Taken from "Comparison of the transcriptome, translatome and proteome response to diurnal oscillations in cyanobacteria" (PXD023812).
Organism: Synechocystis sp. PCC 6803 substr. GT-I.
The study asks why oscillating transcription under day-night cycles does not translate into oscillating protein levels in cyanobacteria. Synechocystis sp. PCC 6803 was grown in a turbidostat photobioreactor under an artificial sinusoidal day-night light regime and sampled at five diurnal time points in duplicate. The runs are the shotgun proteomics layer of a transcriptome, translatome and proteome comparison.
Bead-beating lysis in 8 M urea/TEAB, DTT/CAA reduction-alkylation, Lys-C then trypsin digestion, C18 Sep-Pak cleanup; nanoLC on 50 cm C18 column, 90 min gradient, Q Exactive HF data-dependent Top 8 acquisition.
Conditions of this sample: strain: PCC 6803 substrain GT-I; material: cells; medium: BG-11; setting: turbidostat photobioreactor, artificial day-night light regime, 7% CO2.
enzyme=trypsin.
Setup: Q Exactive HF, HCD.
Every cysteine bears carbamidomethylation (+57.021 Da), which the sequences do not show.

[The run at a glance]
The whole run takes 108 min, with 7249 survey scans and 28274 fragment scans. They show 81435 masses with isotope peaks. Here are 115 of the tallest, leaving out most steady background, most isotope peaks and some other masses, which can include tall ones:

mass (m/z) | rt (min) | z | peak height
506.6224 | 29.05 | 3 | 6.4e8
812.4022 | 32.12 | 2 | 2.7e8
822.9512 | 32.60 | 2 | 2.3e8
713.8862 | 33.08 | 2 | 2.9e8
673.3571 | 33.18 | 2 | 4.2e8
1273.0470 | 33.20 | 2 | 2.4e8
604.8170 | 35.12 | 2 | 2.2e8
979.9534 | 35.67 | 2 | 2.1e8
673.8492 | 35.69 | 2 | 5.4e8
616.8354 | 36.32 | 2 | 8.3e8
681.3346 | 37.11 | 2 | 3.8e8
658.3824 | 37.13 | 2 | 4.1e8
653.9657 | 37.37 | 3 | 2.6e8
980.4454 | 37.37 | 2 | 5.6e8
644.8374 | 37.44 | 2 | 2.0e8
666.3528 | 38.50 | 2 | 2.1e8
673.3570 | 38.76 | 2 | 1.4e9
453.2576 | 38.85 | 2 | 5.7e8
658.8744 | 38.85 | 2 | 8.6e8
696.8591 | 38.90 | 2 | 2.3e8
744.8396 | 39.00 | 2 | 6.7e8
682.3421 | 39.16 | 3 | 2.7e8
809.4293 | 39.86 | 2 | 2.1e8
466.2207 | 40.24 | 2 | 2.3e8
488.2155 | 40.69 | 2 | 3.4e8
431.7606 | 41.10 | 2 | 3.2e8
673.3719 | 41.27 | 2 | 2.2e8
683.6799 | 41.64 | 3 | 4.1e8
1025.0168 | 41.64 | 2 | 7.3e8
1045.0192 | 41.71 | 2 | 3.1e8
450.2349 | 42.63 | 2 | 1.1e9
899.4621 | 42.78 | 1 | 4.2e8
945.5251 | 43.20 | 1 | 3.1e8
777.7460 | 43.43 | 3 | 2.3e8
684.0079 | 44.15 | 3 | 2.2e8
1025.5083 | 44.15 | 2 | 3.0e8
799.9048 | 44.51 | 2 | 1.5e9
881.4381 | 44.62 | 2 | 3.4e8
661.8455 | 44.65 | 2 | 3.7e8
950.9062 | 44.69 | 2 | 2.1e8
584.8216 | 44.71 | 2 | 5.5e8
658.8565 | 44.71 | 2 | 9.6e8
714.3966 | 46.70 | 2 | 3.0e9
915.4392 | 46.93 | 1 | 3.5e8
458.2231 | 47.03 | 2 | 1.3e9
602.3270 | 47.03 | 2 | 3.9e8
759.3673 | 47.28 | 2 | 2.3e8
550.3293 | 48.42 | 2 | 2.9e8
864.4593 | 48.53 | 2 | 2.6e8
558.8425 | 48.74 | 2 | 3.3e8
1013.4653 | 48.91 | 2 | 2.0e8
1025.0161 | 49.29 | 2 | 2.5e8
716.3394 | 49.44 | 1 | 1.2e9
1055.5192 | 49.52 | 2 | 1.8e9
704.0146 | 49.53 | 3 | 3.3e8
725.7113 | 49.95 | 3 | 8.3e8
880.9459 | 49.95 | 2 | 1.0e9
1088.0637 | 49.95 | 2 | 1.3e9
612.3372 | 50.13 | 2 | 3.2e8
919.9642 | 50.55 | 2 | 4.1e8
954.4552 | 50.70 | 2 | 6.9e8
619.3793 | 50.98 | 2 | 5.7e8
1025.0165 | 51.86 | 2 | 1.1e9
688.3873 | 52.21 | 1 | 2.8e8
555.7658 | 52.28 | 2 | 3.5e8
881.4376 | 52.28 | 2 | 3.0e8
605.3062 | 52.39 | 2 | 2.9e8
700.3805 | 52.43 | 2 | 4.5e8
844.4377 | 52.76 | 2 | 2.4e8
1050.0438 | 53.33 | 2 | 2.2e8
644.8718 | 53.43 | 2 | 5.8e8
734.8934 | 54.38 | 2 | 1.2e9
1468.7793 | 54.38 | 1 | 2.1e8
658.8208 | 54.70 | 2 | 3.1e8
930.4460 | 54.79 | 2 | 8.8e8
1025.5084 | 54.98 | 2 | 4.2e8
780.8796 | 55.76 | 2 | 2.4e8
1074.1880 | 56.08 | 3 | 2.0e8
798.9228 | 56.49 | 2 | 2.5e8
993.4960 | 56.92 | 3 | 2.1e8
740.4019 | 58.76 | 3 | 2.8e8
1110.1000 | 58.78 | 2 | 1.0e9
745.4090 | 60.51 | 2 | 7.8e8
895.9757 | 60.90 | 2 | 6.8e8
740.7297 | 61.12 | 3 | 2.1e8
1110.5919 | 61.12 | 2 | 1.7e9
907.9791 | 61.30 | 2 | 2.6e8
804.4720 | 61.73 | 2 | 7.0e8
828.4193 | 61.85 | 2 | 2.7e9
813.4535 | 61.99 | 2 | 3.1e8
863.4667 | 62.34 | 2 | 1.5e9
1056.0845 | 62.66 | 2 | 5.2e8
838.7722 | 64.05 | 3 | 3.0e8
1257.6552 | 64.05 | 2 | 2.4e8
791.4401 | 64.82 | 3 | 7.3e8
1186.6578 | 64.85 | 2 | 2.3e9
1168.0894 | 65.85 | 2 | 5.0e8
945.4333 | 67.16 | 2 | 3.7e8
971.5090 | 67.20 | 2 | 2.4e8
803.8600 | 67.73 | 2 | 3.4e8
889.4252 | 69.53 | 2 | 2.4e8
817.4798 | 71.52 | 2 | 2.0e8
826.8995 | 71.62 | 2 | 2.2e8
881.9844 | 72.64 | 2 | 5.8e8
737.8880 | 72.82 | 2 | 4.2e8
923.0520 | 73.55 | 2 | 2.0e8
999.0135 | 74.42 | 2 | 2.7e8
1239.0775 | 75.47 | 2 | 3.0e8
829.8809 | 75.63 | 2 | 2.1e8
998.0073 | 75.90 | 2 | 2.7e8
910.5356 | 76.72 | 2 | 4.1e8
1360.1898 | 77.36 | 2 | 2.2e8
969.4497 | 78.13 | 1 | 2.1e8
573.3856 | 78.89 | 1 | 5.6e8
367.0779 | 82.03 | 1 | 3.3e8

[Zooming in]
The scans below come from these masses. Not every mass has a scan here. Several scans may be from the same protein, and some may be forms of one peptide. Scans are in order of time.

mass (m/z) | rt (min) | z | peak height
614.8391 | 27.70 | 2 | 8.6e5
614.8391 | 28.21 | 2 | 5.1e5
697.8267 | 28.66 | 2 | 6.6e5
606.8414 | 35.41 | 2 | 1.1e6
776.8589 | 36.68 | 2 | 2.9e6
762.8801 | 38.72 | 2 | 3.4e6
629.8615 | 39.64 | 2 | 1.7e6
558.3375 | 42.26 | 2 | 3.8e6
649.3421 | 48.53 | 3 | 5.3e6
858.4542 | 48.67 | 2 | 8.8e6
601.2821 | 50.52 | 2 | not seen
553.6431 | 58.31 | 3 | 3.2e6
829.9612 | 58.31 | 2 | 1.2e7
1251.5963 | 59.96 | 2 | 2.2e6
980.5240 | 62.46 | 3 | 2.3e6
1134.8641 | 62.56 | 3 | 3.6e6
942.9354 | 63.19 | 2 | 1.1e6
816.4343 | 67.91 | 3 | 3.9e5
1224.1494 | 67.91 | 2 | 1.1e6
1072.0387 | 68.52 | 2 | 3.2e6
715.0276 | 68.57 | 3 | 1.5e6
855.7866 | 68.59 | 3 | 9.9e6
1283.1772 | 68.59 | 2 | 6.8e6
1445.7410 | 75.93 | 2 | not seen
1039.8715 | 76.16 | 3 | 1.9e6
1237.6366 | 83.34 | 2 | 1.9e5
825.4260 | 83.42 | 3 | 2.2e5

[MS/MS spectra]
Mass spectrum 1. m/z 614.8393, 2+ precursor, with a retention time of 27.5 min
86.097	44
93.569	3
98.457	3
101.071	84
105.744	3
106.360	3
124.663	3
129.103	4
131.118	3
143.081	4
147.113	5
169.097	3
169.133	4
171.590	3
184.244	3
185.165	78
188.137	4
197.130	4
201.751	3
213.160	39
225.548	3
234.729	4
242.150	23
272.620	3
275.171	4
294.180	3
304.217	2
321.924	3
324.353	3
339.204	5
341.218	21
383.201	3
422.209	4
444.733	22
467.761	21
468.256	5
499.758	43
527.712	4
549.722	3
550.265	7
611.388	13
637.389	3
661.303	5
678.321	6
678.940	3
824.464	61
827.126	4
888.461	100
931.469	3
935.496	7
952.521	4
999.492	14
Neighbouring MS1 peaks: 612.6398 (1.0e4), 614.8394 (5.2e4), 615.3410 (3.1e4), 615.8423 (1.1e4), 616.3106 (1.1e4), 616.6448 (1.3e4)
Possible identities:
  VIQPLQQM[+15.9949]GAK (prob. 99%)
Fragment matches: 888.461 y8; 101.071 Q immonium; 185.165 a2; 824.464 y8-CH4SO; 86.097 L/I immonium; 213.160 b2; 242.150 IQ internal; 444.733 y8^2; 341.218 b3; 999.492 y9-NH3; 550.265 y5; 678.321 y6; 147.113 y1; 661.303 y6-NH3; 339.204 IQP internal; 129.103 y1-H2O; 275.171 y3; 952.521 y9-CH4SO; 422.209 y4

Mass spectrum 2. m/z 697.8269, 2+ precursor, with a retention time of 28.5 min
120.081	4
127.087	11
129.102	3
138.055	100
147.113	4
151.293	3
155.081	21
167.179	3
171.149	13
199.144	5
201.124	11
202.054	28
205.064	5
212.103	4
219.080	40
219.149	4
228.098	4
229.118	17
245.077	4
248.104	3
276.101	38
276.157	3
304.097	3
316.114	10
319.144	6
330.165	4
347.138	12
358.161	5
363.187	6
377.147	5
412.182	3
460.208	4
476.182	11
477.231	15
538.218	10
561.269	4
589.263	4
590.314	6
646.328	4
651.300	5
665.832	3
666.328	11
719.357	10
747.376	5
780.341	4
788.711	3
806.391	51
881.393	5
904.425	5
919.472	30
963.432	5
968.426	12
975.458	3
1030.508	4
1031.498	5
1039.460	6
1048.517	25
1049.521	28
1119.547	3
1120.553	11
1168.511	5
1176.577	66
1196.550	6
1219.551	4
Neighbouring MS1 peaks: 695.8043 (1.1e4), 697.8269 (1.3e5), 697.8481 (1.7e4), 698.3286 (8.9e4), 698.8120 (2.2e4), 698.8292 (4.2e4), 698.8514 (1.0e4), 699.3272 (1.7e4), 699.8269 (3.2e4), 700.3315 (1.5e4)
Possible identities:
  AM[+15.9949]GAEISELNSEK (prob. 99%)
Fragment matches: 1176.577 y11; 806.391 y7; 219.080 b2; 276.101 b3; 919.472 y8; 1049.521 y9 M+1; 1048.517 y9; 155.081 b2-CH4SO; 477.231 y4; 347.138 b4; 201.124 IS internal; 476.182 b5; 719.357 y6; 363.187 y3; 590.314 y5; 319.144 a4; 205.064 M[+15.9949]G internal; 1031.498 y9-NH3; 147.113 y1; 330.165 EIS internal; 1030.508 y9-H2O; 212.103 b3-CH4SO; 589.263 b6; 460.208 y4-NH3; 561.269 a6; 276.157 y2; 248.104 a3; 412.182 b5-CH4SO; 129.102 y1-H2O; 665.832 precursor-CH4SO^2; 1119.547 y10
Probable second peptide in the scan: IDEASTELDEM[+15.9949]K/2 at m/z 698.81, with 229.118 b2; 358.161 b3; 538.218 y4; 651.300 y5; 780.341 y6; 881.393 y7; 968.426 y8; 1039.460 y9; 1168.511 y10

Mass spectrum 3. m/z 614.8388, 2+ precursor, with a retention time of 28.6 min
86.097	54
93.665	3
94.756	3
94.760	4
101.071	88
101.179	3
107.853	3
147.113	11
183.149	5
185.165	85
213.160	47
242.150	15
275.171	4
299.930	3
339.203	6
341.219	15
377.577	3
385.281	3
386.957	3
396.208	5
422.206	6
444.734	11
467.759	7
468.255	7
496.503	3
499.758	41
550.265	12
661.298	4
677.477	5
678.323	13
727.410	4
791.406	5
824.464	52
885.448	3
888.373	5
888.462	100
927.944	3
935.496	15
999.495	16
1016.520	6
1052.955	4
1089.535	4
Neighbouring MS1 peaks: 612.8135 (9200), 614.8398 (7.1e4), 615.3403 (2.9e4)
Same precursor as scan 1. Recurring here: that scan's b3, y1, y3, y4, y5, y6, y8 and y8^2.
Possible identities:
  VIQPLQQM[+15.9949]GAK (prob. 99%)
Fragment matches: 888.462 y8; 101.071 Q immonium; 185.165 a2; 86.097 L/I immonium; 824.464 y8-CH4SO; 213.160 b2; 999.495 y9-NH3; 242.150 IQ internal; 341.219 b3; 678.323 y6; 550.265 y5; 444.734 y8^2; 147.113 y1; 1016.520 y9; 422.206 y4; 339.203 IQP internal; 396.208 y7^2; 791.406 y7; 661.298 y6-NH3; 727.410 y7-CH4SO; 275.171 y3

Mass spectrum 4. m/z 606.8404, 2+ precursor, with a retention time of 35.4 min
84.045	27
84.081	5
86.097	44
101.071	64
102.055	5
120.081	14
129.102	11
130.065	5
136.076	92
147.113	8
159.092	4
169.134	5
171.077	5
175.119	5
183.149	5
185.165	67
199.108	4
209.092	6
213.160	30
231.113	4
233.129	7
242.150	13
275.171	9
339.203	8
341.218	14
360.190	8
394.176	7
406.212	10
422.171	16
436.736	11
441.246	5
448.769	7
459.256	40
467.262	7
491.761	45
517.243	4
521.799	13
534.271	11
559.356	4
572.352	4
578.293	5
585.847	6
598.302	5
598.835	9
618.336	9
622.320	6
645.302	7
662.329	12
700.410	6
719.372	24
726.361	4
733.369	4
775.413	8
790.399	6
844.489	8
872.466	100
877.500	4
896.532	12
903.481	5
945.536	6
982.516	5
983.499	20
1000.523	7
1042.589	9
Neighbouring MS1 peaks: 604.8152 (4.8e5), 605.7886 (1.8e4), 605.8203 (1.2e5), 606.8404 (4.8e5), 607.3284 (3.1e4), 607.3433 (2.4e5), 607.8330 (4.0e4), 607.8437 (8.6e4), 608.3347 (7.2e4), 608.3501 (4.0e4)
Compared with scan 3, this peptide measures about 16.00 Da lighter. Recurring here: that scan's b2, b3, y1 and y3. Shifted by that mass: scan 3's y4 to 406.212, y5 to 534.271, y6 to 662.329, y7 to 775.413, y8 to 872.466.
Possible identities:
  VIQPLQQMGAK (prob. 99%)
Fragment matches: 872.466 y8; 185.165 a2; 101.071 Q immonium; 86.097 L/I immonium; 213.160 b2; 84.045 Q-NH3 immonium; 983.499 y9-NH3; 341.218 b3; 662.329 y6; 534.271 y5; 129.102 y1-H2O; 436.736 y8^2; 406.212 y4; 275.171 y3; 147.113 y1; 339.203 IQP internal; 775.413 y7; 467.262 QPLQ internal; 645.302 y6-NH3; 1000.523 y9; 84.081 K-NH3 immonium; 598.302 PLQQM internal; 517.243 y5-NH3

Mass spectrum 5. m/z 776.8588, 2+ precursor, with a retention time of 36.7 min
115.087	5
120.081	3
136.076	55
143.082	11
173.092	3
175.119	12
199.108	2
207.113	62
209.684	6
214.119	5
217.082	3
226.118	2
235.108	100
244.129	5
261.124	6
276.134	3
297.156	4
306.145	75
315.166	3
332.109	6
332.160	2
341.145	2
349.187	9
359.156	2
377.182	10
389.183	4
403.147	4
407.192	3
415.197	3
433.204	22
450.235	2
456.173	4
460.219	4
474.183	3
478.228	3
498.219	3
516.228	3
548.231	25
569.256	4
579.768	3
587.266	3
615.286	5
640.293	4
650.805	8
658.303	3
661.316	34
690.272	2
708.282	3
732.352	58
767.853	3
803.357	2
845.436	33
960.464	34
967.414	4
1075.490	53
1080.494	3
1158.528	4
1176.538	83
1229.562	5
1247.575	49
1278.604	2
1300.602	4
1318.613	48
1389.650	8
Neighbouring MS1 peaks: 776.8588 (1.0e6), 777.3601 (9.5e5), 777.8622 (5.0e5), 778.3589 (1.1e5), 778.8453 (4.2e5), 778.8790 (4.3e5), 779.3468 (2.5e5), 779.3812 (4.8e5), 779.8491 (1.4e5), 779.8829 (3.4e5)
Possible identities:
  YAAATDDLALDEER (prob. 99%)
Fragment matches: 235.108 b2; 1176.538 y10; 306.145 b3; 207.113 a2; 732.352 y6; 136.076 Y immonium; 1075.490 y9; 1247.575 y11; 1318.613 y12; 661.316 y5; 960.464 y8; 845.436 y7; 548.231 y4; 433.204 y3; 175.119 y1; 143.082 AA internal; 377.182 b4; 349.187 a4; 1389.650 y13; 650.805 y12-H2O^2; 332.109 TDD internal; 1229.562 y11-H2O; 615.286 y11-H2O^2; 244.129 AAT internal; 214.119 AAA internal; 115.087 AA-CO internal; 460.219 b5-H2O; 1300.602 y12-H2O; 1158.528 y10-H2O; 403.147 ATDD internal; 173.092 AT internal; 478.228 b5; 315.166 AAAT internal; 767.853 precursor-H2O^2; 579.768 y10-H2O^2; 708.282 b7; 217.082 TD internal; 415.197 y3-H2O; 359.156 AATD internal; 226.118 AAT-H2O internal; 803.357 b8-H2O; 690.272 b7-H2O; 450.235 a5

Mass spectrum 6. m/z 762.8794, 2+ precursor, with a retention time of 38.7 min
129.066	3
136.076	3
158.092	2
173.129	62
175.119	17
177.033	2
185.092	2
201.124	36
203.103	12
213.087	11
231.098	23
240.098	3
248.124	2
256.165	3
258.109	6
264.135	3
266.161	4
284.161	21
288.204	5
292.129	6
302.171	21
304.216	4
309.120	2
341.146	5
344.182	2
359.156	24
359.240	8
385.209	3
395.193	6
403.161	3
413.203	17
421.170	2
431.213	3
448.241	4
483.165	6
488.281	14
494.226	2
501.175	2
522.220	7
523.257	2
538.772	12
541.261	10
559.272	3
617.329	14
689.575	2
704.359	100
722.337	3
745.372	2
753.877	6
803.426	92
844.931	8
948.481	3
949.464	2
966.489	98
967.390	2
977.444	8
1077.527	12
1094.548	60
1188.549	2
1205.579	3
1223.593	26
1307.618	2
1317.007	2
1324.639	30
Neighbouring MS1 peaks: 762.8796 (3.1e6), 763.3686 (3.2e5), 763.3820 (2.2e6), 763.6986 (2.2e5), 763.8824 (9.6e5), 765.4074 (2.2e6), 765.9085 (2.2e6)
Possible identities:
  SLTEQYVSEEALR (prob. 99%)
Fragment matches: 704.359 y6; 966.489 y8; 803.426 y7; 173.129 a2; 1094.548 y9; 201.124 b2; 1324.639 y11; 1223.593 y10; 359.156 TEQ internal; 231.098 TE internal; 302.171 b3; 284.161 b3-H2O; 175.119 y1; 413.203 b4-H2O; 488.281 y4; 617.329 y5; 203.103 TE-CO internal; 1077.527 y9-NH3; 538.772 y9-H2O^2; 213.087 TE-H2O internal; 541.261 b5-H2O; 359.240 y3; 522.220 TEQY internal; 753.877 precursor-H2O^2; 258.109 EQ internal; 292.129 QY internal; 341.146 TEQ-H2O internal; 288.204 y2; 431.213 b4; 264.135 QY-CO internal; 722.337 b6; 559.272 b5; 240.098 EQ-H2O internal; 403.161 EQY-H2O internal; 1205.579 y10-H2O; 136.076 Y immonium; 948.481 y8-H2O; 1307.618 y11-NH3; 344.182 LTE internal; 949.464 y8-NH3; 421.170 EQY internal; 158.092 y1-NH3

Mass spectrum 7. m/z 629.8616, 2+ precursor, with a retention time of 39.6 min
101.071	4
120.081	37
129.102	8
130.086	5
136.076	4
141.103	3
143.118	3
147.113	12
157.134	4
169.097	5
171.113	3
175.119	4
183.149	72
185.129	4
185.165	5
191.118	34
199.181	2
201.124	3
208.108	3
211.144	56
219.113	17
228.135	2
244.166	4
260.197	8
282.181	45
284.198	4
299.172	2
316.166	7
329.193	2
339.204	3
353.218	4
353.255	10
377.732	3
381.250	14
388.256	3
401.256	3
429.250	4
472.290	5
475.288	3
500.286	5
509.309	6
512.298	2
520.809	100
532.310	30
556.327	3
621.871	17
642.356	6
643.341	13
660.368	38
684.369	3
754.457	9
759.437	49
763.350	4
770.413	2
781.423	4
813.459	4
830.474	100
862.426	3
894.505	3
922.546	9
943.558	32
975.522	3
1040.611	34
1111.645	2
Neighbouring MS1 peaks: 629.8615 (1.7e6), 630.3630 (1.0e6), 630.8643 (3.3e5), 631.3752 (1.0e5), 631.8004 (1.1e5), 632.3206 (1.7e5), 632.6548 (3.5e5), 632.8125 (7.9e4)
Possible identities:
  FAPLAVQGSQLK (prob. 99%)
Fragment matches: 520.809 y10^2; 830.474 y8; 183.149 PL-CO internal; 211.144 PL internal; 759.437 y7; 282.181 APL internal; 660.368 y6; 120.081 F immonium; 1040.611 y10; 191.118 a2; 943.558 y9; 532.310 y5; 219.113 b2; 381.250 PLAV internal; 643.341 y6-NH3; 147.113 y1; 260.197 y2; 129.102 y1-H2O; 316.166 b3; 642.356 y6-H2O; 509.309 PLAVQ internal; 130.086 y1-NH3; 472.290 a5; 500.286 b5; 169.097 AP internal; 157.134 LA-CO internal; 284.198 LAV internal; 429.250 b4; 101.071 Q immonium; 185.129 LA internal; 353.218 APLA internal; 475.288 y4; 556.327 y11^2; 141.103 AP-CO internal; 401.256 a4; 171.113 AV internal; 143.118 AV-CO internal; 388.256 y3; 228.135 VQ internal; 299.172 AVQ internal; 512.298 y10-NH3^2; 1111.645 y11

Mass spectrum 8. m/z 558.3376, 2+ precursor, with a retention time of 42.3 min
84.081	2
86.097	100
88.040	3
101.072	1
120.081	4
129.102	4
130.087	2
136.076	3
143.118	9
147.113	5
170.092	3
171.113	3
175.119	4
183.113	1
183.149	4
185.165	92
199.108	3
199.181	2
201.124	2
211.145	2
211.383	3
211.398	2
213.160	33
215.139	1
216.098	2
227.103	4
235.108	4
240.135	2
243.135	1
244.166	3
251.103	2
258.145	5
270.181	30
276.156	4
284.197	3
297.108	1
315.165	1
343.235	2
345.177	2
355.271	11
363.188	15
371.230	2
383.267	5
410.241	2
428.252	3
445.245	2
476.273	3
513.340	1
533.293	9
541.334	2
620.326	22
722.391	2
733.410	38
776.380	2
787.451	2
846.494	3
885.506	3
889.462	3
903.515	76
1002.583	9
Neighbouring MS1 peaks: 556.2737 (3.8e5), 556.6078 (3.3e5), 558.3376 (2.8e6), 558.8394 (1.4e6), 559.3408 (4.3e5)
Possible identities:
  IVGIISGISEK (prob. 99%)
Fragment matches: 86.097 L/I immonium; 185.165 a2; 903.515 y9; 733.410 y7; 213.160 b2; 270.181 b3; 620.326 y6; 363.188 y3; 355.271 a4; 1002.583 y10; 533.293 y5; 143.118 GI-CO internal; 147.113 y1; 383.267 b4; 258.145 y2-H2O; 276.156 y2; 129.102 y1-H2O; 885.506 y9-H2O; 846.494 y8; 284.197 GII internal; 171.113 GI internal; 476.273 y4; 201.124 IS internal; 371.230 GIIS internal; 130.087 y1-NH3; 345.177 y3-H2O; 84.081 K-NH3 immonium; 183.113 IS-H2O internal

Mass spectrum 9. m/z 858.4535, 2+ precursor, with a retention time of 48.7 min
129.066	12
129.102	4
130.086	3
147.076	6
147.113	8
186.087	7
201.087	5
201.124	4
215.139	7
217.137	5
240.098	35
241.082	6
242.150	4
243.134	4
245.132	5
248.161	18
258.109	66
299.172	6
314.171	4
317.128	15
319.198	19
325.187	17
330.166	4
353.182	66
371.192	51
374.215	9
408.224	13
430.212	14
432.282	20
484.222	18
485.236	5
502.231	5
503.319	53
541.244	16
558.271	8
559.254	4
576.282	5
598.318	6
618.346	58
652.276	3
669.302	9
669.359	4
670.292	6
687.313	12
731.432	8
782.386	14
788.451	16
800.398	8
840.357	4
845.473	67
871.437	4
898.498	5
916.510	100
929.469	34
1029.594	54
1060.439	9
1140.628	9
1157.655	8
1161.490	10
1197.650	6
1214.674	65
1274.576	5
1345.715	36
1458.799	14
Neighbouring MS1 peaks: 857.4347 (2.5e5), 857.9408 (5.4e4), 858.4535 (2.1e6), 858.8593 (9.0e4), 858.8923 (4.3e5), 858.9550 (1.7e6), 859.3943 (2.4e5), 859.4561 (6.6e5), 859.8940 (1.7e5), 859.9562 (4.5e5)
Possible identities: unidentified
Seems to contain ions of: ELAELTGYEGNMDFK/2 at m/z 858.89, with 147.113 y1; 243.134 b2; 314.171 b3; 840.357 y7; 1060.439 y9; 1161.490 y10; 1274.576 y11

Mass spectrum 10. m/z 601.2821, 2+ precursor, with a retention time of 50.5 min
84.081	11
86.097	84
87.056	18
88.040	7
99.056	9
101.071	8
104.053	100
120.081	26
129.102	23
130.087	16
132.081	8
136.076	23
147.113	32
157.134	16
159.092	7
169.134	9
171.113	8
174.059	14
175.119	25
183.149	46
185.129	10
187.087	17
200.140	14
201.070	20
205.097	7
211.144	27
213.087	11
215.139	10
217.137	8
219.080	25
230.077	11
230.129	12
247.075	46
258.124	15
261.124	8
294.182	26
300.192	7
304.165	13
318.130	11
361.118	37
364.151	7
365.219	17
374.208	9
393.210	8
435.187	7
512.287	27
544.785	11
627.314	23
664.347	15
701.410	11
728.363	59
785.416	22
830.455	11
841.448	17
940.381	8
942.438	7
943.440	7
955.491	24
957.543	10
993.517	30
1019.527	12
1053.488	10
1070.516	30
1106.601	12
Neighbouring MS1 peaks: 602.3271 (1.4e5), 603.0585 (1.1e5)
Possible identities:
  MDNLTDFAFK (prob. 99%)
Fragment matches: 104.053 M immonium; 86.097 L/I immonium; 728.363 y6; 247.075 b2; 361.118 b3; 147.113 y1; 1070.516 y9; 512.287 y4; 120.081 F immonium; 294.182 y2; 219.080 a2; 955.491 y8; 129.102 y1-H2O; 627.314 y5; 87.056 N immonium; 365.219 y3; 841.448 y7; 130.087 y1-NH3; 230.077 DN internal; 84.081 K-NH3 immonium; 1053.488 y9-NH3; 215.139 LT internal; 435.187 TDFA internal; 364.151 TDF internal; 88.040 D immonium

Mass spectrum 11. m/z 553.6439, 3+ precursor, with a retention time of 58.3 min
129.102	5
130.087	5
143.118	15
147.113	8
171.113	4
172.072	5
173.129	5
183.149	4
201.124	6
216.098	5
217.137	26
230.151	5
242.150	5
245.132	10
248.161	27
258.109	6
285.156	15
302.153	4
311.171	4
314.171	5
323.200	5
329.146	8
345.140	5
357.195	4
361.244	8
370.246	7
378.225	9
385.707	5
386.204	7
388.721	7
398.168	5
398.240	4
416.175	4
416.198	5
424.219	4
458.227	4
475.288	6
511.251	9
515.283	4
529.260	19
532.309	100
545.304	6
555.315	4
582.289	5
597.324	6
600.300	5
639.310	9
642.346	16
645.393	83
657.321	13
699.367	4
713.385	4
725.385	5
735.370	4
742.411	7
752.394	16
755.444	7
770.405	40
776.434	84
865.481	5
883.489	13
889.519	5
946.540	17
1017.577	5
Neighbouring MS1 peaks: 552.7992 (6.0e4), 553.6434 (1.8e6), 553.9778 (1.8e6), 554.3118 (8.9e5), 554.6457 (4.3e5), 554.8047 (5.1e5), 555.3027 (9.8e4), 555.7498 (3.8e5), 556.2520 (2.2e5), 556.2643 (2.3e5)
Possible identities:
  LSQEALAGIMLGNITK (prob. 99%)
Fragment matches: 532.309 y5; 776.434 y7; 645.393 y6; 770.405 b8; 248.161 y2; 217.137 IM-CO internal; 529.260 b5; 946.540 y9; 642.346 b6; 752.394 b8-H2O; 143.118 GI-CO internal; 285.156 LGN internal; 883.489 b9; 245.132 IM internal; 511.251 b5-H2O; 147.113 y1; 329.146 QEA internal; 361.244 y3; 386.204 GNIT internal; 388.721 y7^2; 742.411 a8; 475.288 y4; 201.124 b2; 258.109 QE internal; 416.198 MLGN internal; 129.102 y1-H2O; 889.519 y8; 345.140 SQE internal; 130.087 y1-NH3; 172.072 GN internal; 242.150 LAG internal; 314.171 EAL internal; 173.129 a2; 1017.577 y10; 216.098 SQ internal; 230.151 y2-H2O; 323.200 y6^2; 865.481 b9-H2O; 416.175 SQEA internal; 458.227 b4; 302.153 GIM internal; 171.113 GI internal; 713.385 b7; 398.240 LGNI internal; 311.171 b3-H2O; 515.283 y5-NH3

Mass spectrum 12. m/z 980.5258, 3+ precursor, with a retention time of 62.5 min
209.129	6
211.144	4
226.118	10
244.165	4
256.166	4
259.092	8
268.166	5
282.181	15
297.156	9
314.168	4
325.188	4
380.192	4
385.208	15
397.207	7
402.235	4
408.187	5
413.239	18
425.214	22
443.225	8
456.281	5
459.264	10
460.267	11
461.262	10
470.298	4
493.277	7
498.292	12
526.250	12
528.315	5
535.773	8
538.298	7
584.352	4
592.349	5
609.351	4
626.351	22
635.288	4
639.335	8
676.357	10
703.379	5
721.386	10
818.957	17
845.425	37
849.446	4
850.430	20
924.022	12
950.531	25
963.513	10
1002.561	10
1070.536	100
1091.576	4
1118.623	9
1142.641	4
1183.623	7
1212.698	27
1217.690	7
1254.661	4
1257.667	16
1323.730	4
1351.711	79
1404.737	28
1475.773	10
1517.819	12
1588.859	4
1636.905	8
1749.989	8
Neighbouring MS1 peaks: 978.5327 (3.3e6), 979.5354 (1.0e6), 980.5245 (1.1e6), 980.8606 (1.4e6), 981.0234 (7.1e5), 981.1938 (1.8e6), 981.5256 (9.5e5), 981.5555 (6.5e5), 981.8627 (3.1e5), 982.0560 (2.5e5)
Possible identities:
  ALAEIQPNLPAVEEIPAIPQPLTEEEK (prob. 99%)
Fragment matches: 1070.536 y9; 1351.711 y12; 845.425 y7; 950.531 b9; 626.351 b6; 282.181 LPA internal; 385.208 b4; 526.250 PAVEE internal; 498.292 b5; 676.357 y12^2; 1475.773 b14; 226.118 QP internal; 1118.623 b11; 535.773 y9^2; 259.092 EE internal; 639.335 PAVEEI internal; 397.207 PAVE internal; 493.277 PNLPA internal; 1183.623 y10; 1217.690 b12; 592.349 PNLPAV internal; 268.166 PAV internal; 1588.859 b15; 256.166 b3; 1254.661 y11; 635.288 y5; 325.188 PNL internal; 211.144 LP internal; 470.298 a5

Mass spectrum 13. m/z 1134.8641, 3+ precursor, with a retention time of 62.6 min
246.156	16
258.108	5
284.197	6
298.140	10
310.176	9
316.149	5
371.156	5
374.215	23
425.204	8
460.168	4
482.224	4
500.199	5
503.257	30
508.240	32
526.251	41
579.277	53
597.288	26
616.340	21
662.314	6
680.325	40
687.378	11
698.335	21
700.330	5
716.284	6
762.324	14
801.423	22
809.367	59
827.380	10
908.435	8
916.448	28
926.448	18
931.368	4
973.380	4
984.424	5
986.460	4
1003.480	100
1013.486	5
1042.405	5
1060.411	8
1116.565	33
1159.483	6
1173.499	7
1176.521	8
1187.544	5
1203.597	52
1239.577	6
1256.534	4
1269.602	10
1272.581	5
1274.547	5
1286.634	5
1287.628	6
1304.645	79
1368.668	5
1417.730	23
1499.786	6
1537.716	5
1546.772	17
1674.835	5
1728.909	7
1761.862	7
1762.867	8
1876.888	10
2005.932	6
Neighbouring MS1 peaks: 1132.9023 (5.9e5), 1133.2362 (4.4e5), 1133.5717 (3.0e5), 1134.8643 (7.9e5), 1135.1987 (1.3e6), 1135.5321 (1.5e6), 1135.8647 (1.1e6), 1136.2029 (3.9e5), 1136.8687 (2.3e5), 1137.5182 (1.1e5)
Possible identities:
  [-17.0265]-QVVDTATEVSGQAQEDSQEITSLSDNALEQAR (prob. 99%)
Fragment matches: 1003.480 y9; 1304.645 y12; 809.367 b8-H2O; 579.277 b6-H2O; 1203.597 y11; 526.251 b5; 680.325 b7-H2O; 1116.565 y10; 508.240 b5-H2O; 503.257 y4; 916.448 y8; 597.288 b6; 1417.730 y13; 374.215 y3; 801.423 y7; 616.340 y5; 698.335 b7; 926.448 b9; 1546.772 y14; 246.156 y2; 687.378 y6; 1269.602 b13; 298.140 VDT-H2O internal; 827.380 b8; 1876.888 y17; 310.176 b3; 1762.867 y16 M+1; 425.204 b4; 908.435 b9-H2O; 1761.862 y16; 2005.932 y18; 1287.628 y12-NH3; 1013.486 b10; 1674.835 y15; 316.149 VDT internal; 1286.634 y12-H2O; 258.108 QE internal; 986.460 y9-NH3; 460.168 QEDS internal

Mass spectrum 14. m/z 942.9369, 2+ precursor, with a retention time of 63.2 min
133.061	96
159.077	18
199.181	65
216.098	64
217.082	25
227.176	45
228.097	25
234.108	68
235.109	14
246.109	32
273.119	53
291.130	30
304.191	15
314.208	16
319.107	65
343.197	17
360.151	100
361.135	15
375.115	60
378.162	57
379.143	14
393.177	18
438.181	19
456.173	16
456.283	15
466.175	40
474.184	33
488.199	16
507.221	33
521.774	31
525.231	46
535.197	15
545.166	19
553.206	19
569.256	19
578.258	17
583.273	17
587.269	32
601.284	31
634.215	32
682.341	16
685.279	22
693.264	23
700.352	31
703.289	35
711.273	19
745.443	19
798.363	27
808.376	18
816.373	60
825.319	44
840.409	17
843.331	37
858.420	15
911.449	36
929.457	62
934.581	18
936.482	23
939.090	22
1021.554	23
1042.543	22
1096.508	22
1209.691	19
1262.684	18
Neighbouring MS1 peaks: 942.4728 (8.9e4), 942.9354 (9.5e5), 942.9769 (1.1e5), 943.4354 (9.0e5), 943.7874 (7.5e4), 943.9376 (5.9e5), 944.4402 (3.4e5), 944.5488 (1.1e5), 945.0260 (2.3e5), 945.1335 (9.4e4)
Possible identities: unknown

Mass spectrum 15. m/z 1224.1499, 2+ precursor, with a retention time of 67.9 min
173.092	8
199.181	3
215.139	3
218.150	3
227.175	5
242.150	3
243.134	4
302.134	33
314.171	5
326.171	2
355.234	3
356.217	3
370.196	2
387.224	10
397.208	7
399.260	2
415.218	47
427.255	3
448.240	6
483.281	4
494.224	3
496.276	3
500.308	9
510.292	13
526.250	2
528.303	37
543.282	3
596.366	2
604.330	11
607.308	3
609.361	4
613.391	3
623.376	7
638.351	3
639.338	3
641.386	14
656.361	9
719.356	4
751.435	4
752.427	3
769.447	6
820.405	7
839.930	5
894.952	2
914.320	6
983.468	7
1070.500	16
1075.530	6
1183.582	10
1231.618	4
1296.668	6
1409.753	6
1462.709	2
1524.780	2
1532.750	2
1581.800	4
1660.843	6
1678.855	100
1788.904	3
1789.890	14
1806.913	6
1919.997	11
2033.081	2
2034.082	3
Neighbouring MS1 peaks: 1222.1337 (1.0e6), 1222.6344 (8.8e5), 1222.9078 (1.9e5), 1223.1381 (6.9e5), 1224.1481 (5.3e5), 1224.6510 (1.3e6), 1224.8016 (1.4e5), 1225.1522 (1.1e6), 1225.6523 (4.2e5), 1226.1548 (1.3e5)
Possible identities:
  TAEIILQPGDLLLSYTDGVTEAK (prob. 99%)
Fragment matches: 1678.855 y16; 415.218 b4; 528.303 b5; 302.134 b3; 1070.500 y10; 1789.890 y17-NH3; 641.386 b6; 510.292 b5-H2O; 604.330 y6; 1919.997 y18; 1183.582 y11; 387.224 a4; 500.308 a5; 173.092 b2; 820.405 y8; 983.468 y9; 623.376 b6-H2O; 397.208 b4-H2O; 448.240 y4; 1806.913 y17; 769.447 b7; 1660.843 y16-H2O; 1409.753 y13; 1296.668 y12; 227.175 II internal; 839.930 y16^2; 314.171 AEI internal; 1581.800 y15; 719.356 y7; 609.361 PGDLLL internal; 751.435 b7-H2O; 243.134 EI internal; 427.255 AEII internal; 2034.082 y19 M+1; 1788.904 y17-H2O; 355.234 ILQ internal; 242.150 LQ internal; 613.391 a6; 496.276 PGDLL internal; 356.217 EII internal; 215.139 EI-CO internal; 218.150 y2; 199.181 II-CO internal; 2033.081 y19; 894.952 y17-H2O^2; 1524.780 y14

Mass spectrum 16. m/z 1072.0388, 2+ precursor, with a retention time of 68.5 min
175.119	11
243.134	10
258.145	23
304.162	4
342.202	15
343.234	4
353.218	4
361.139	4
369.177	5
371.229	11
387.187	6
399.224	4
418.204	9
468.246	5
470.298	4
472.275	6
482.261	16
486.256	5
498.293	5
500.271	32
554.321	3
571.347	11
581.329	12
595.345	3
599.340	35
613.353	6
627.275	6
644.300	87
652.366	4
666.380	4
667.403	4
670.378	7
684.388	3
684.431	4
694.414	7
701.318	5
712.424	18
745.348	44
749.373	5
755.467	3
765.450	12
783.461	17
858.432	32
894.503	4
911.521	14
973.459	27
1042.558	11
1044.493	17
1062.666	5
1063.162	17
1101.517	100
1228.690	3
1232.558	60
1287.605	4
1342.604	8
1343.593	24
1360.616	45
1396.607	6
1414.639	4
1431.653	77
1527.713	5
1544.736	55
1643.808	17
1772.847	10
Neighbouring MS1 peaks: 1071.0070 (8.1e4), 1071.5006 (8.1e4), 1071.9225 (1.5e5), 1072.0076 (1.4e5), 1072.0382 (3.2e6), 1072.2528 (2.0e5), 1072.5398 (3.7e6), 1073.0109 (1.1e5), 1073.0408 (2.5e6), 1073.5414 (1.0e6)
Possible identities:
  TGVLEVLAQMGADITPENER (prob. 99%)
Fragment matches: 1101.517 y10; 644.300 y5; 1431.653 y13; 1232.558 y11; 1544.736 y14; 1360.616 y12; 745.348 y6; 599.340 b6; 500.271 b5; 858.432 y7; 973.459 y8; 1343.593 y12-NH3; 258.145 b3; 712.424 b7; 783.461 b8; 1044.493 y9; 1643.808 y15; 482.261 b5-H2O; 342.202 VLE internal; 911.521 b9; 581.329 b6-H2O; 765.450 b8-H2O; 571.347 a6; 371.229 b4; 175.119 y1; 1042.558 b10; 243.134 LE internal; 1772.847 y16; 418.204 y3; 1342.604 y12-H2O; 694.414 b7-H2O; 472.275 a5; 627.275 y5-NH3; 1527.713 y14-NH3; 304.162 y2; 399.224 GVLE internal; 684.431 a7; 353.218 b4-H2O; 343.234 a4; 1414.639 y13-NH3; 755.467 a8

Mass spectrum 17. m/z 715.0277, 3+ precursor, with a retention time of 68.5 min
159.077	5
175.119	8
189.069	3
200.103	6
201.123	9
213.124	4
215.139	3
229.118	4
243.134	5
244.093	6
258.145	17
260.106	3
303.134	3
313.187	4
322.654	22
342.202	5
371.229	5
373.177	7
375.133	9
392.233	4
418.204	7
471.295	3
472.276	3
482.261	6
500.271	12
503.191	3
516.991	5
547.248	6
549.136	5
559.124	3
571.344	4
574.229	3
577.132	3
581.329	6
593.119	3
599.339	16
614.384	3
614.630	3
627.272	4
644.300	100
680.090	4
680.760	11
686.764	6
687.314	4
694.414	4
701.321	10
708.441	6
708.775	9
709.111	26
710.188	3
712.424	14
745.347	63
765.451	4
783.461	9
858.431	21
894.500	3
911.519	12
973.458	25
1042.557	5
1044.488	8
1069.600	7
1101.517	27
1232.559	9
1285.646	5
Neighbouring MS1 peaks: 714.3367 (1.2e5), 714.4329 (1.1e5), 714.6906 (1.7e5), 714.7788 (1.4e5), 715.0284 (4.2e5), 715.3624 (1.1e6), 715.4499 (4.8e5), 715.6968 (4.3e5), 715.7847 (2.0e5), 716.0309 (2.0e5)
The same neutral mass as scan 16, at another charge and at about the same time. Recurring here: that scan's y3, y5, y6, y7, y8, y9, y10 and y11.
Possible identities:
  TGVLEVLAQMGADITPENER (prob. 99%)
Fragment matches: 644.300 y5; 745.347 y6; 1101.517 y10; 973.458 y8; 322.654 y5^2; 858.431 y7; 258.145 b3; 599.339 b6; 712.424 b7; 911.519 b9; 500.271 b5; 201.123 EV-CO internal; 783.461 b8; 1232.559 y11; 375.133 MGAD internal; 1044.488 y9; 175.119 y1; 418.204 y3; 373.177 y6^2; 547.248 y4; 200.103 AQ internal; 482.261 b5-H2O; 581.329 b6-H2O; 244.093 EN internal; 1042.557 b10; 342.202 VLE internal; 159.077 b2; 243.134 LE internal; 1285.646 b13; 371.229 b4; 694.414 b7-H2O; 313.187 LAQ internal; 765.451 b8-H2O; 571.344 a6; 627.272 y5-NH3; 229.118 EV internal; 260.106 QM internal; 472.276 a5; 894.500 b9-NH3; 189.069 MG internal; 215.139 IT internal

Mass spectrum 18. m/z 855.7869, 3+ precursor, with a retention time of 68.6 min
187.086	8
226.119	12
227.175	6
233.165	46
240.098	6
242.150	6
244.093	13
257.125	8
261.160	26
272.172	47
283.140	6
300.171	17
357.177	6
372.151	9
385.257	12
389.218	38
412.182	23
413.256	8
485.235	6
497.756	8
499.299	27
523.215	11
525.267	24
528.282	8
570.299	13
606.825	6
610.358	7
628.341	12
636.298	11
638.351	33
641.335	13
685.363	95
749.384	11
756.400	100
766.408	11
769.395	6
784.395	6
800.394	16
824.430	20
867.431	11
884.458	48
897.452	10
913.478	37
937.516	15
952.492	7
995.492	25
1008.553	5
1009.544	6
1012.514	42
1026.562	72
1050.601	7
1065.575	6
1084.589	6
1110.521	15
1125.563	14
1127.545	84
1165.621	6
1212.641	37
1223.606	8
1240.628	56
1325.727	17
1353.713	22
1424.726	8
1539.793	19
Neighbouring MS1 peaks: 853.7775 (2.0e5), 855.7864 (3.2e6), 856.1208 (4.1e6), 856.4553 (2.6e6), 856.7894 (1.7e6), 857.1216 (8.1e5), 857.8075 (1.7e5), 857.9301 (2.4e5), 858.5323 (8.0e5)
Possible identities:
  FIQPQGELIWLLDQQAGENLRP (prob. 99%)
Fragment matches: 756.400 y7; 685.363 y6; 1127.545 y10; 1026.562 b9; 1240.628 y11; 884.458 y8; 272.172 y2; 233.165 a2; 1012.514 y9; 389.218 b3; 1212.641 b10; 913.478 b8; 638.351 PQGELI internal; 499.299 y4; 261.160 b2; 995.492 y9-NH3; 525.267 PQGEL internal; 412.182 PQGE internal; 1353.713 y12; 1539.793 y13; 1325.727 b11; 300.171 IW internal; 800.394 b7; 1110.521 y10-NH3; 244.093 DQ internal; 385.257 y3; 226.119 QP internal; 628.341 y5; 867.431 y8-NH3; 372.151 DQQ internal; 413.256 LIW internal; 1223.606 y11-NH3; 497.756 y9-H2O^2; 528.282 WLLD internal; 257.125 QQ internal; 283.140 PQG internal; 485.235 LDQQ internal; 357.177 LDQ internal; 227.175 LI internal; 1009.544 b9-NH3; 242.150 IQ internal; 1008.553 b9-H2O

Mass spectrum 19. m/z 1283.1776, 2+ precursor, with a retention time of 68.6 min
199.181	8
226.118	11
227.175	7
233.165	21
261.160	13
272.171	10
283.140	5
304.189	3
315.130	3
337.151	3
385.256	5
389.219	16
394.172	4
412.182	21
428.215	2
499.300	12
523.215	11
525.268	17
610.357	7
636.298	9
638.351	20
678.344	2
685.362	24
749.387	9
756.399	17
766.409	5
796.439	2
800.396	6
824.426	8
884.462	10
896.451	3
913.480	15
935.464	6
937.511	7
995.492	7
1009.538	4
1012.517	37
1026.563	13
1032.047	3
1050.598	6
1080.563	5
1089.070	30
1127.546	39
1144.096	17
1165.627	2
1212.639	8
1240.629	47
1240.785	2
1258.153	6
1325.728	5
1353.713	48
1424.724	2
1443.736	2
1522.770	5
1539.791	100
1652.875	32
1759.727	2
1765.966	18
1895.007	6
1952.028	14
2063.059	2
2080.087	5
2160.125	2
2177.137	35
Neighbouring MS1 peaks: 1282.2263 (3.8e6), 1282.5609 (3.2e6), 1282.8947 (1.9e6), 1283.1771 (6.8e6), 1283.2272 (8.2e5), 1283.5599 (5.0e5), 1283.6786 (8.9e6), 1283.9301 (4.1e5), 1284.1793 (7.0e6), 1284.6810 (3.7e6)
The same neutral mass as scan 18, in a different charge state and at about the same time. Recurring here: that scan's y6, y7, y8, y9, y10, y11, y12 and y13.
Possible identities:
  FIQPQGELIWLLDQQAGENLRP (prob. 99%)
Fragment matches: 1539.791 y13; 1353.713 y12; 1240.629 y11; 1127.546 y10; 1012.517 y9; 2177.137 y19; 1652.875 y14; 1089.070 y19^2; 685.362 y6; 412.182 PQGE internal; 233.165 a2; 638.351 PQGELI internal; 1765.966 y15; 756.399 y7; 1144.096 y20-H2O^2; 525.268 PQGEL internal; 389.219 b3; 913.480 b8; 1952.028 y17; 261.160 b2; 1026.563 b9; 499.300 y4; 226.118 QP internal; 272.171 y2; 884.462 y8; 199.181 LI-CO internal; 1212.639 b10; 995.492 y9-NH3; 227.175 LI internal; 800.396 b7; 1895.007 y16; 283.140 PQG internal; 2080.087 y18; 385.256 y3; 1522.770 y13-NH3; 1080.563 y19-NH3^2; 1325.728 b11; 1009.538 b9-NH3; 896.451 b8-NH3; 315.130 QGE internal; 428.215 QGEL internal; 2063.059 y18-NH3; 2160.125 y19-NH3

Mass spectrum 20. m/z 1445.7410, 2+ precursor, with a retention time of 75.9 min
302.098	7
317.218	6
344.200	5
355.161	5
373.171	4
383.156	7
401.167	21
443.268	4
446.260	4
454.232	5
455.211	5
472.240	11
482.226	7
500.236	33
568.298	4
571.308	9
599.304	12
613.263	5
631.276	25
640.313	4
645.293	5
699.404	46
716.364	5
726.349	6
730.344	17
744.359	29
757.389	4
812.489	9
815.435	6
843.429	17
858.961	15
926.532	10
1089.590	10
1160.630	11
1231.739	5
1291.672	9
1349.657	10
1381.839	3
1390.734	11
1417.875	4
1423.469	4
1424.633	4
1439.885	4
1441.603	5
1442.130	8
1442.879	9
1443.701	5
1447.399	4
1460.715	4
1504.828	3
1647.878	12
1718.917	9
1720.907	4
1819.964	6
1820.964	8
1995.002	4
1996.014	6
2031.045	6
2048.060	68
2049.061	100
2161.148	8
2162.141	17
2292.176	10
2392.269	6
Possible identities:
  VN[+0.9840]GEVVMLPMTAGSIVMAYNLPGVEGLK (prob. 95%)
Fragment matches: 2049.061 y20 M+1; 2048.060 y20; 699.404 y7; 500.236 b5; 401.167 b4; 843.429 b8; 730.344 b7; 2162.141 y21 M+1; 599.304 b6; 1647.878 y16; 1390.734 y13; 472.240 a5; 1160.630 y11; 926.532 y9; 1089.590 y10; 2292.176 y22; 1291.672 y12; 812.489 y8; 1718.917 y17; 571.308 a6; 2161.148 y21; 1820.964 y18 M+1; 302.098 N[+0.9840]GE internal; 482.226 b5-H2O; 383.156 b4-H2O; 317.218 y3; 2031.045 y20-NH3; 815.435 y16-H2O^2; 1819.964 y18; 344.200 VML internal; 373.171 a4; 446.260 y4; 443.268 VVML internal

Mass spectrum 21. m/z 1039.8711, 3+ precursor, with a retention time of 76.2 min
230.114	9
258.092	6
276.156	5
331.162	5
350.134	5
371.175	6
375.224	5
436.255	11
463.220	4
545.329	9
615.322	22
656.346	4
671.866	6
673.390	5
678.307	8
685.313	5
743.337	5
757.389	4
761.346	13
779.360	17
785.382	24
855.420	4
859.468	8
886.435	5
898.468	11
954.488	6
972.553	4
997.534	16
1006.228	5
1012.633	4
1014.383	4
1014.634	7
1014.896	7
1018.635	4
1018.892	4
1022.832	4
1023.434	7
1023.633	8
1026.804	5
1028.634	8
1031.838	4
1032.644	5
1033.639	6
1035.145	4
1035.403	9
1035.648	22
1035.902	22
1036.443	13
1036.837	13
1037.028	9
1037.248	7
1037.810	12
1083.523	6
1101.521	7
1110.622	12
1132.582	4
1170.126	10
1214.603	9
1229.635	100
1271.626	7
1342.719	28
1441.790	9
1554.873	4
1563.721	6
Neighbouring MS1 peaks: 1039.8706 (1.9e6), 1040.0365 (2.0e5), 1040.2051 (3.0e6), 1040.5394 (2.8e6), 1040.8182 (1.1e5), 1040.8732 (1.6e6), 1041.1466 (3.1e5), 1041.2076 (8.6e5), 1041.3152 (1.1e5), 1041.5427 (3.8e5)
Possible identities:
  TQTFAETPPGAIGYELVLPCLWQGLVEK (prob. 99%)
Fragment matches: 1229.635 y10; 1342.719 y11; 615.322 y10^2; 779.360 b7; 761.346 b7-H2O; 436.255 PPGAI internal; 1170.126 y21^2; 1441.790 y12; 545.329 y5; 1214.603 b12; 230.114 b2; 859.468 y7; 678.307 b6; 1271.626 b13; 1101.521 b11; 1563.721 b15; 671.866 y11^2; 371.175 LPC internal; 258.092 PC internal; 375.224 y3; 276.156 y2; 331.162 b3; 350.134 GYE internal; 685.313 PCLWQ internal; 673.390 y6; 1132.582 y9; 463.220 IGYE internal; 972.553 y8; 1554.873 y13

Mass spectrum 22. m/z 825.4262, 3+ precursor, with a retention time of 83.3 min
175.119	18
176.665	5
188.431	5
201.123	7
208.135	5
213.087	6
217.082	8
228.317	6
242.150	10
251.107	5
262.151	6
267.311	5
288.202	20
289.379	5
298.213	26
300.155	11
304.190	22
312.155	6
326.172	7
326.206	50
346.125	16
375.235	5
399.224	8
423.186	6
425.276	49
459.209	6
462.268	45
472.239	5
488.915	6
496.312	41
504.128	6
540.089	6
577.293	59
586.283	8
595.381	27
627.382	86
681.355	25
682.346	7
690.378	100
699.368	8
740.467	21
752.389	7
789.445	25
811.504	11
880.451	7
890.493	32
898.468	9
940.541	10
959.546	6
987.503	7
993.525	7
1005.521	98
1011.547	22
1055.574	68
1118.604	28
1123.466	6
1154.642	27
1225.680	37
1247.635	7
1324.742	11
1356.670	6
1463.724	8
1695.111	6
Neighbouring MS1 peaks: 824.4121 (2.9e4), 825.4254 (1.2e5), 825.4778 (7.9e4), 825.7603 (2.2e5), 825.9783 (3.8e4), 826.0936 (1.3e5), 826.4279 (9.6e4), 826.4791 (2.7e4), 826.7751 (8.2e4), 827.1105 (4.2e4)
Possible identities:
  ETLQNLAQISEEIDTVLDSISR (prob. 99%)
Fragment matches: 690.378 y6; 1005.521 y9; 577.293 y5; 462.268 y4; 890.493 y8; 1118.604 y10; 681.355 b6-H2O; 789.445 y7; 1011.547 b9; 175.119 y1; 346.125 SEE internal; 242.150 LQ internal; 898.468 b8; 699.368 b6; 1463.724 y13; 586.283 b5; 217.082 SE internal; 752.389 b7-H2O; 682.346 b6-NH3; 326.172 b3-H2O; 987.503 y9-H2O; 201.123 IS internal; 880.451 b8-H2O; 262.151 y2; 213.087 b2-H2O; 459.209 ISEE internal; 1356.670 b12; 472.239 b4; 375.235 y3

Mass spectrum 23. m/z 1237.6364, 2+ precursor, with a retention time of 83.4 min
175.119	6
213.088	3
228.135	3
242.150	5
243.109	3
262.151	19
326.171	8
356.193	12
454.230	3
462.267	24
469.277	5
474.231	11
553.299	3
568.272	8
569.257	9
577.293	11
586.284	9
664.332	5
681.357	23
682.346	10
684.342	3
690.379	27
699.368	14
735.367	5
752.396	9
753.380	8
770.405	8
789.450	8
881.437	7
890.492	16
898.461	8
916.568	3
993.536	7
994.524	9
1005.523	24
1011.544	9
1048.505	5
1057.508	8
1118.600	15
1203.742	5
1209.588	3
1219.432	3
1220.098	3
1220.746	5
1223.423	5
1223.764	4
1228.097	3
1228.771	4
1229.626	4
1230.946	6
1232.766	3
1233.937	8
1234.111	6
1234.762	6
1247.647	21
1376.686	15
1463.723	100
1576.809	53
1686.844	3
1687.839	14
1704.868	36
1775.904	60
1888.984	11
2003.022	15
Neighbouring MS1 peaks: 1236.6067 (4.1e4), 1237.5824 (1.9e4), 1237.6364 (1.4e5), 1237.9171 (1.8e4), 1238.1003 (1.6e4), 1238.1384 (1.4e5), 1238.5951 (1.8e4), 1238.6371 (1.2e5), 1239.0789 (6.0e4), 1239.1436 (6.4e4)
Same neutral mass as scan 22, at another charge and at about the same time. The peaks in common include scan 22's y4, y5, y6, y7, y8, y9, y10 and y13.
Possible identities:
  ETLQNLAQISEEIDTVLDSISR (prob. 99%)
Fragment matches: 1463.723 y13; 1775.904 y16; 1576.809 y14; 1704.868 y15; 690.379 y6; 1005.523 y9; 462.267 y4; 681.357 b6-H2O; 1247.647 y11; 262.151 y2; 890.492 y8; 1376.686 y12; 1118.600 y10; 2003.022 y18; 699.368 b6; 1687.839 y15-NH3; 356.193 LQN internal; 577.293 y5; 1888.984 y17; 682.346 b6-NH3; 1011.544 b9; 586.284 b5; 752.396 b7-H2O; 994.524 b9-NH3; 569.257 b5-NH3; 789.450 y7; 770.405 b7; 898.461 b8; 568.272 b5-H2O; 326.171 b3-H2O; 753.380 b7-NH3; 881.437 b8-NH3; 993.536 b9-H2O; 175.119 y1; 242.150 LQ internal; 469.277 LQNL internal; 243.109 QN internal; 213.088 b2-H2O; 454.230 b4-H2O; 228.135 NL internal; 1686.844 y15-H2O

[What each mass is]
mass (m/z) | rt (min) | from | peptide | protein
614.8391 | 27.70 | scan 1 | VIQPLQQM[+15.9949]GAK | aroA
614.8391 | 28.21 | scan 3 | VIQPLQQM[+15.9949]GAK | aroA
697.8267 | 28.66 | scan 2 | AM[+15.9949]GAEISELNSEK | aroA
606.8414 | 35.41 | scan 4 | VIQPLQQMGAK | aroA
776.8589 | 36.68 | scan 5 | YAAATDDLALDEER | pilJ
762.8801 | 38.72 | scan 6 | SLTEQYVSEEALR | Slr1616 protein (P72894)
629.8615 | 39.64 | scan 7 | FAPLAVQGSQLK | aroA
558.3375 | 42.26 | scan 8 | IVGIISGISEK | pilJ
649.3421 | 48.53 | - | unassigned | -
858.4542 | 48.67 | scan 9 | unassigned | -
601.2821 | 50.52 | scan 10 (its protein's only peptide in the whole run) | MDNLTDFAFK | Slr1397 protein (P73189) (rests on one peptide)
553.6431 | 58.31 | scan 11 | LSQEALAGIMLGNITK | pstS
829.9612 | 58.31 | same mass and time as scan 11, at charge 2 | LSQEALAGIMLGNITK | pstS
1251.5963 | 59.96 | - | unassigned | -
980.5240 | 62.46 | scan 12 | ALAEIQPNLPAVEEIPAIPQPLTEEEK | pilJ
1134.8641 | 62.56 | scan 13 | [-17.0265]-QVVDTATEVSGQAQEDSQEITSLSDNALEQAR | pilJ
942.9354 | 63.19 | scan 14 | unassigned | -
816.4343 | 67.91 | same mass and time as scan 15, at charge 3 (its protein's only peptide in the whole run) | TAEIILQPGDLLLSYTDGVTEAK | histidine kinase (P74139) (rests on one peptide)
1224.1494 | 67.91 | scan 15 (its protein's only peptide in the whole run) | TAEIILQPGDLLLSYTDGVTEAK | histidine kinase (P74139) (rests on one peptide)
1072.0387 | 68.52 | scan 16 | TGVLEVLAQMGADITPENER | aroA
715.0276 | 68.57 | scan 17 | TGVLEVLAQMGADITPENER | aroA
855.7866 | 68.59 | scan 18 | FIQPQGELIWLLDQQAGENLRP | pgl
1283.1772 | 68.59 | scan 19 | FIQPQGELIWLLDQQAGENLRP | pgl
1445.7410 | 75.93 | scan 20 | VN[+0.9840]GEVVMLPMTAGSIVMAYNLPGVEGLK | pstS
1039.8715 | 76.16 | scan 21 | TQTFAETPPGAIGYELVLPCLWQGLVEK | pyrC'
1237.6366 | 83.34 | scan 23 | ETLQNLAQISEEIDTVLDSISR | pilJ
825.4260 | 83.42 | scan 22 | ETLQNLAQISEEIDTVLDSISR | pilJ

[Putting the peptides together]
- Scans 1, 2, 3, 4, 7, 16 and 17: 4 peptides of 3-phosphoshikimate 1-carboxyvinyltransferase (aroA, Q59975). These scans cover residues 73-85, 143-153, 162-173 and 282-301 of its 447 residues.
- Scans 5, 8, 12, 13, 22 and 23: 5 peptides of PilJ protein (pilJ, P73173). These scans cover residues 70-96, 186-199, 676-707, 785-795 and 875-896 of its 953 residues.
- Scans 11 and 20: 2 peptides of Phosphate-binding protein (pstS, Q55199). These scans cover residues 126-169 of its 383 residues.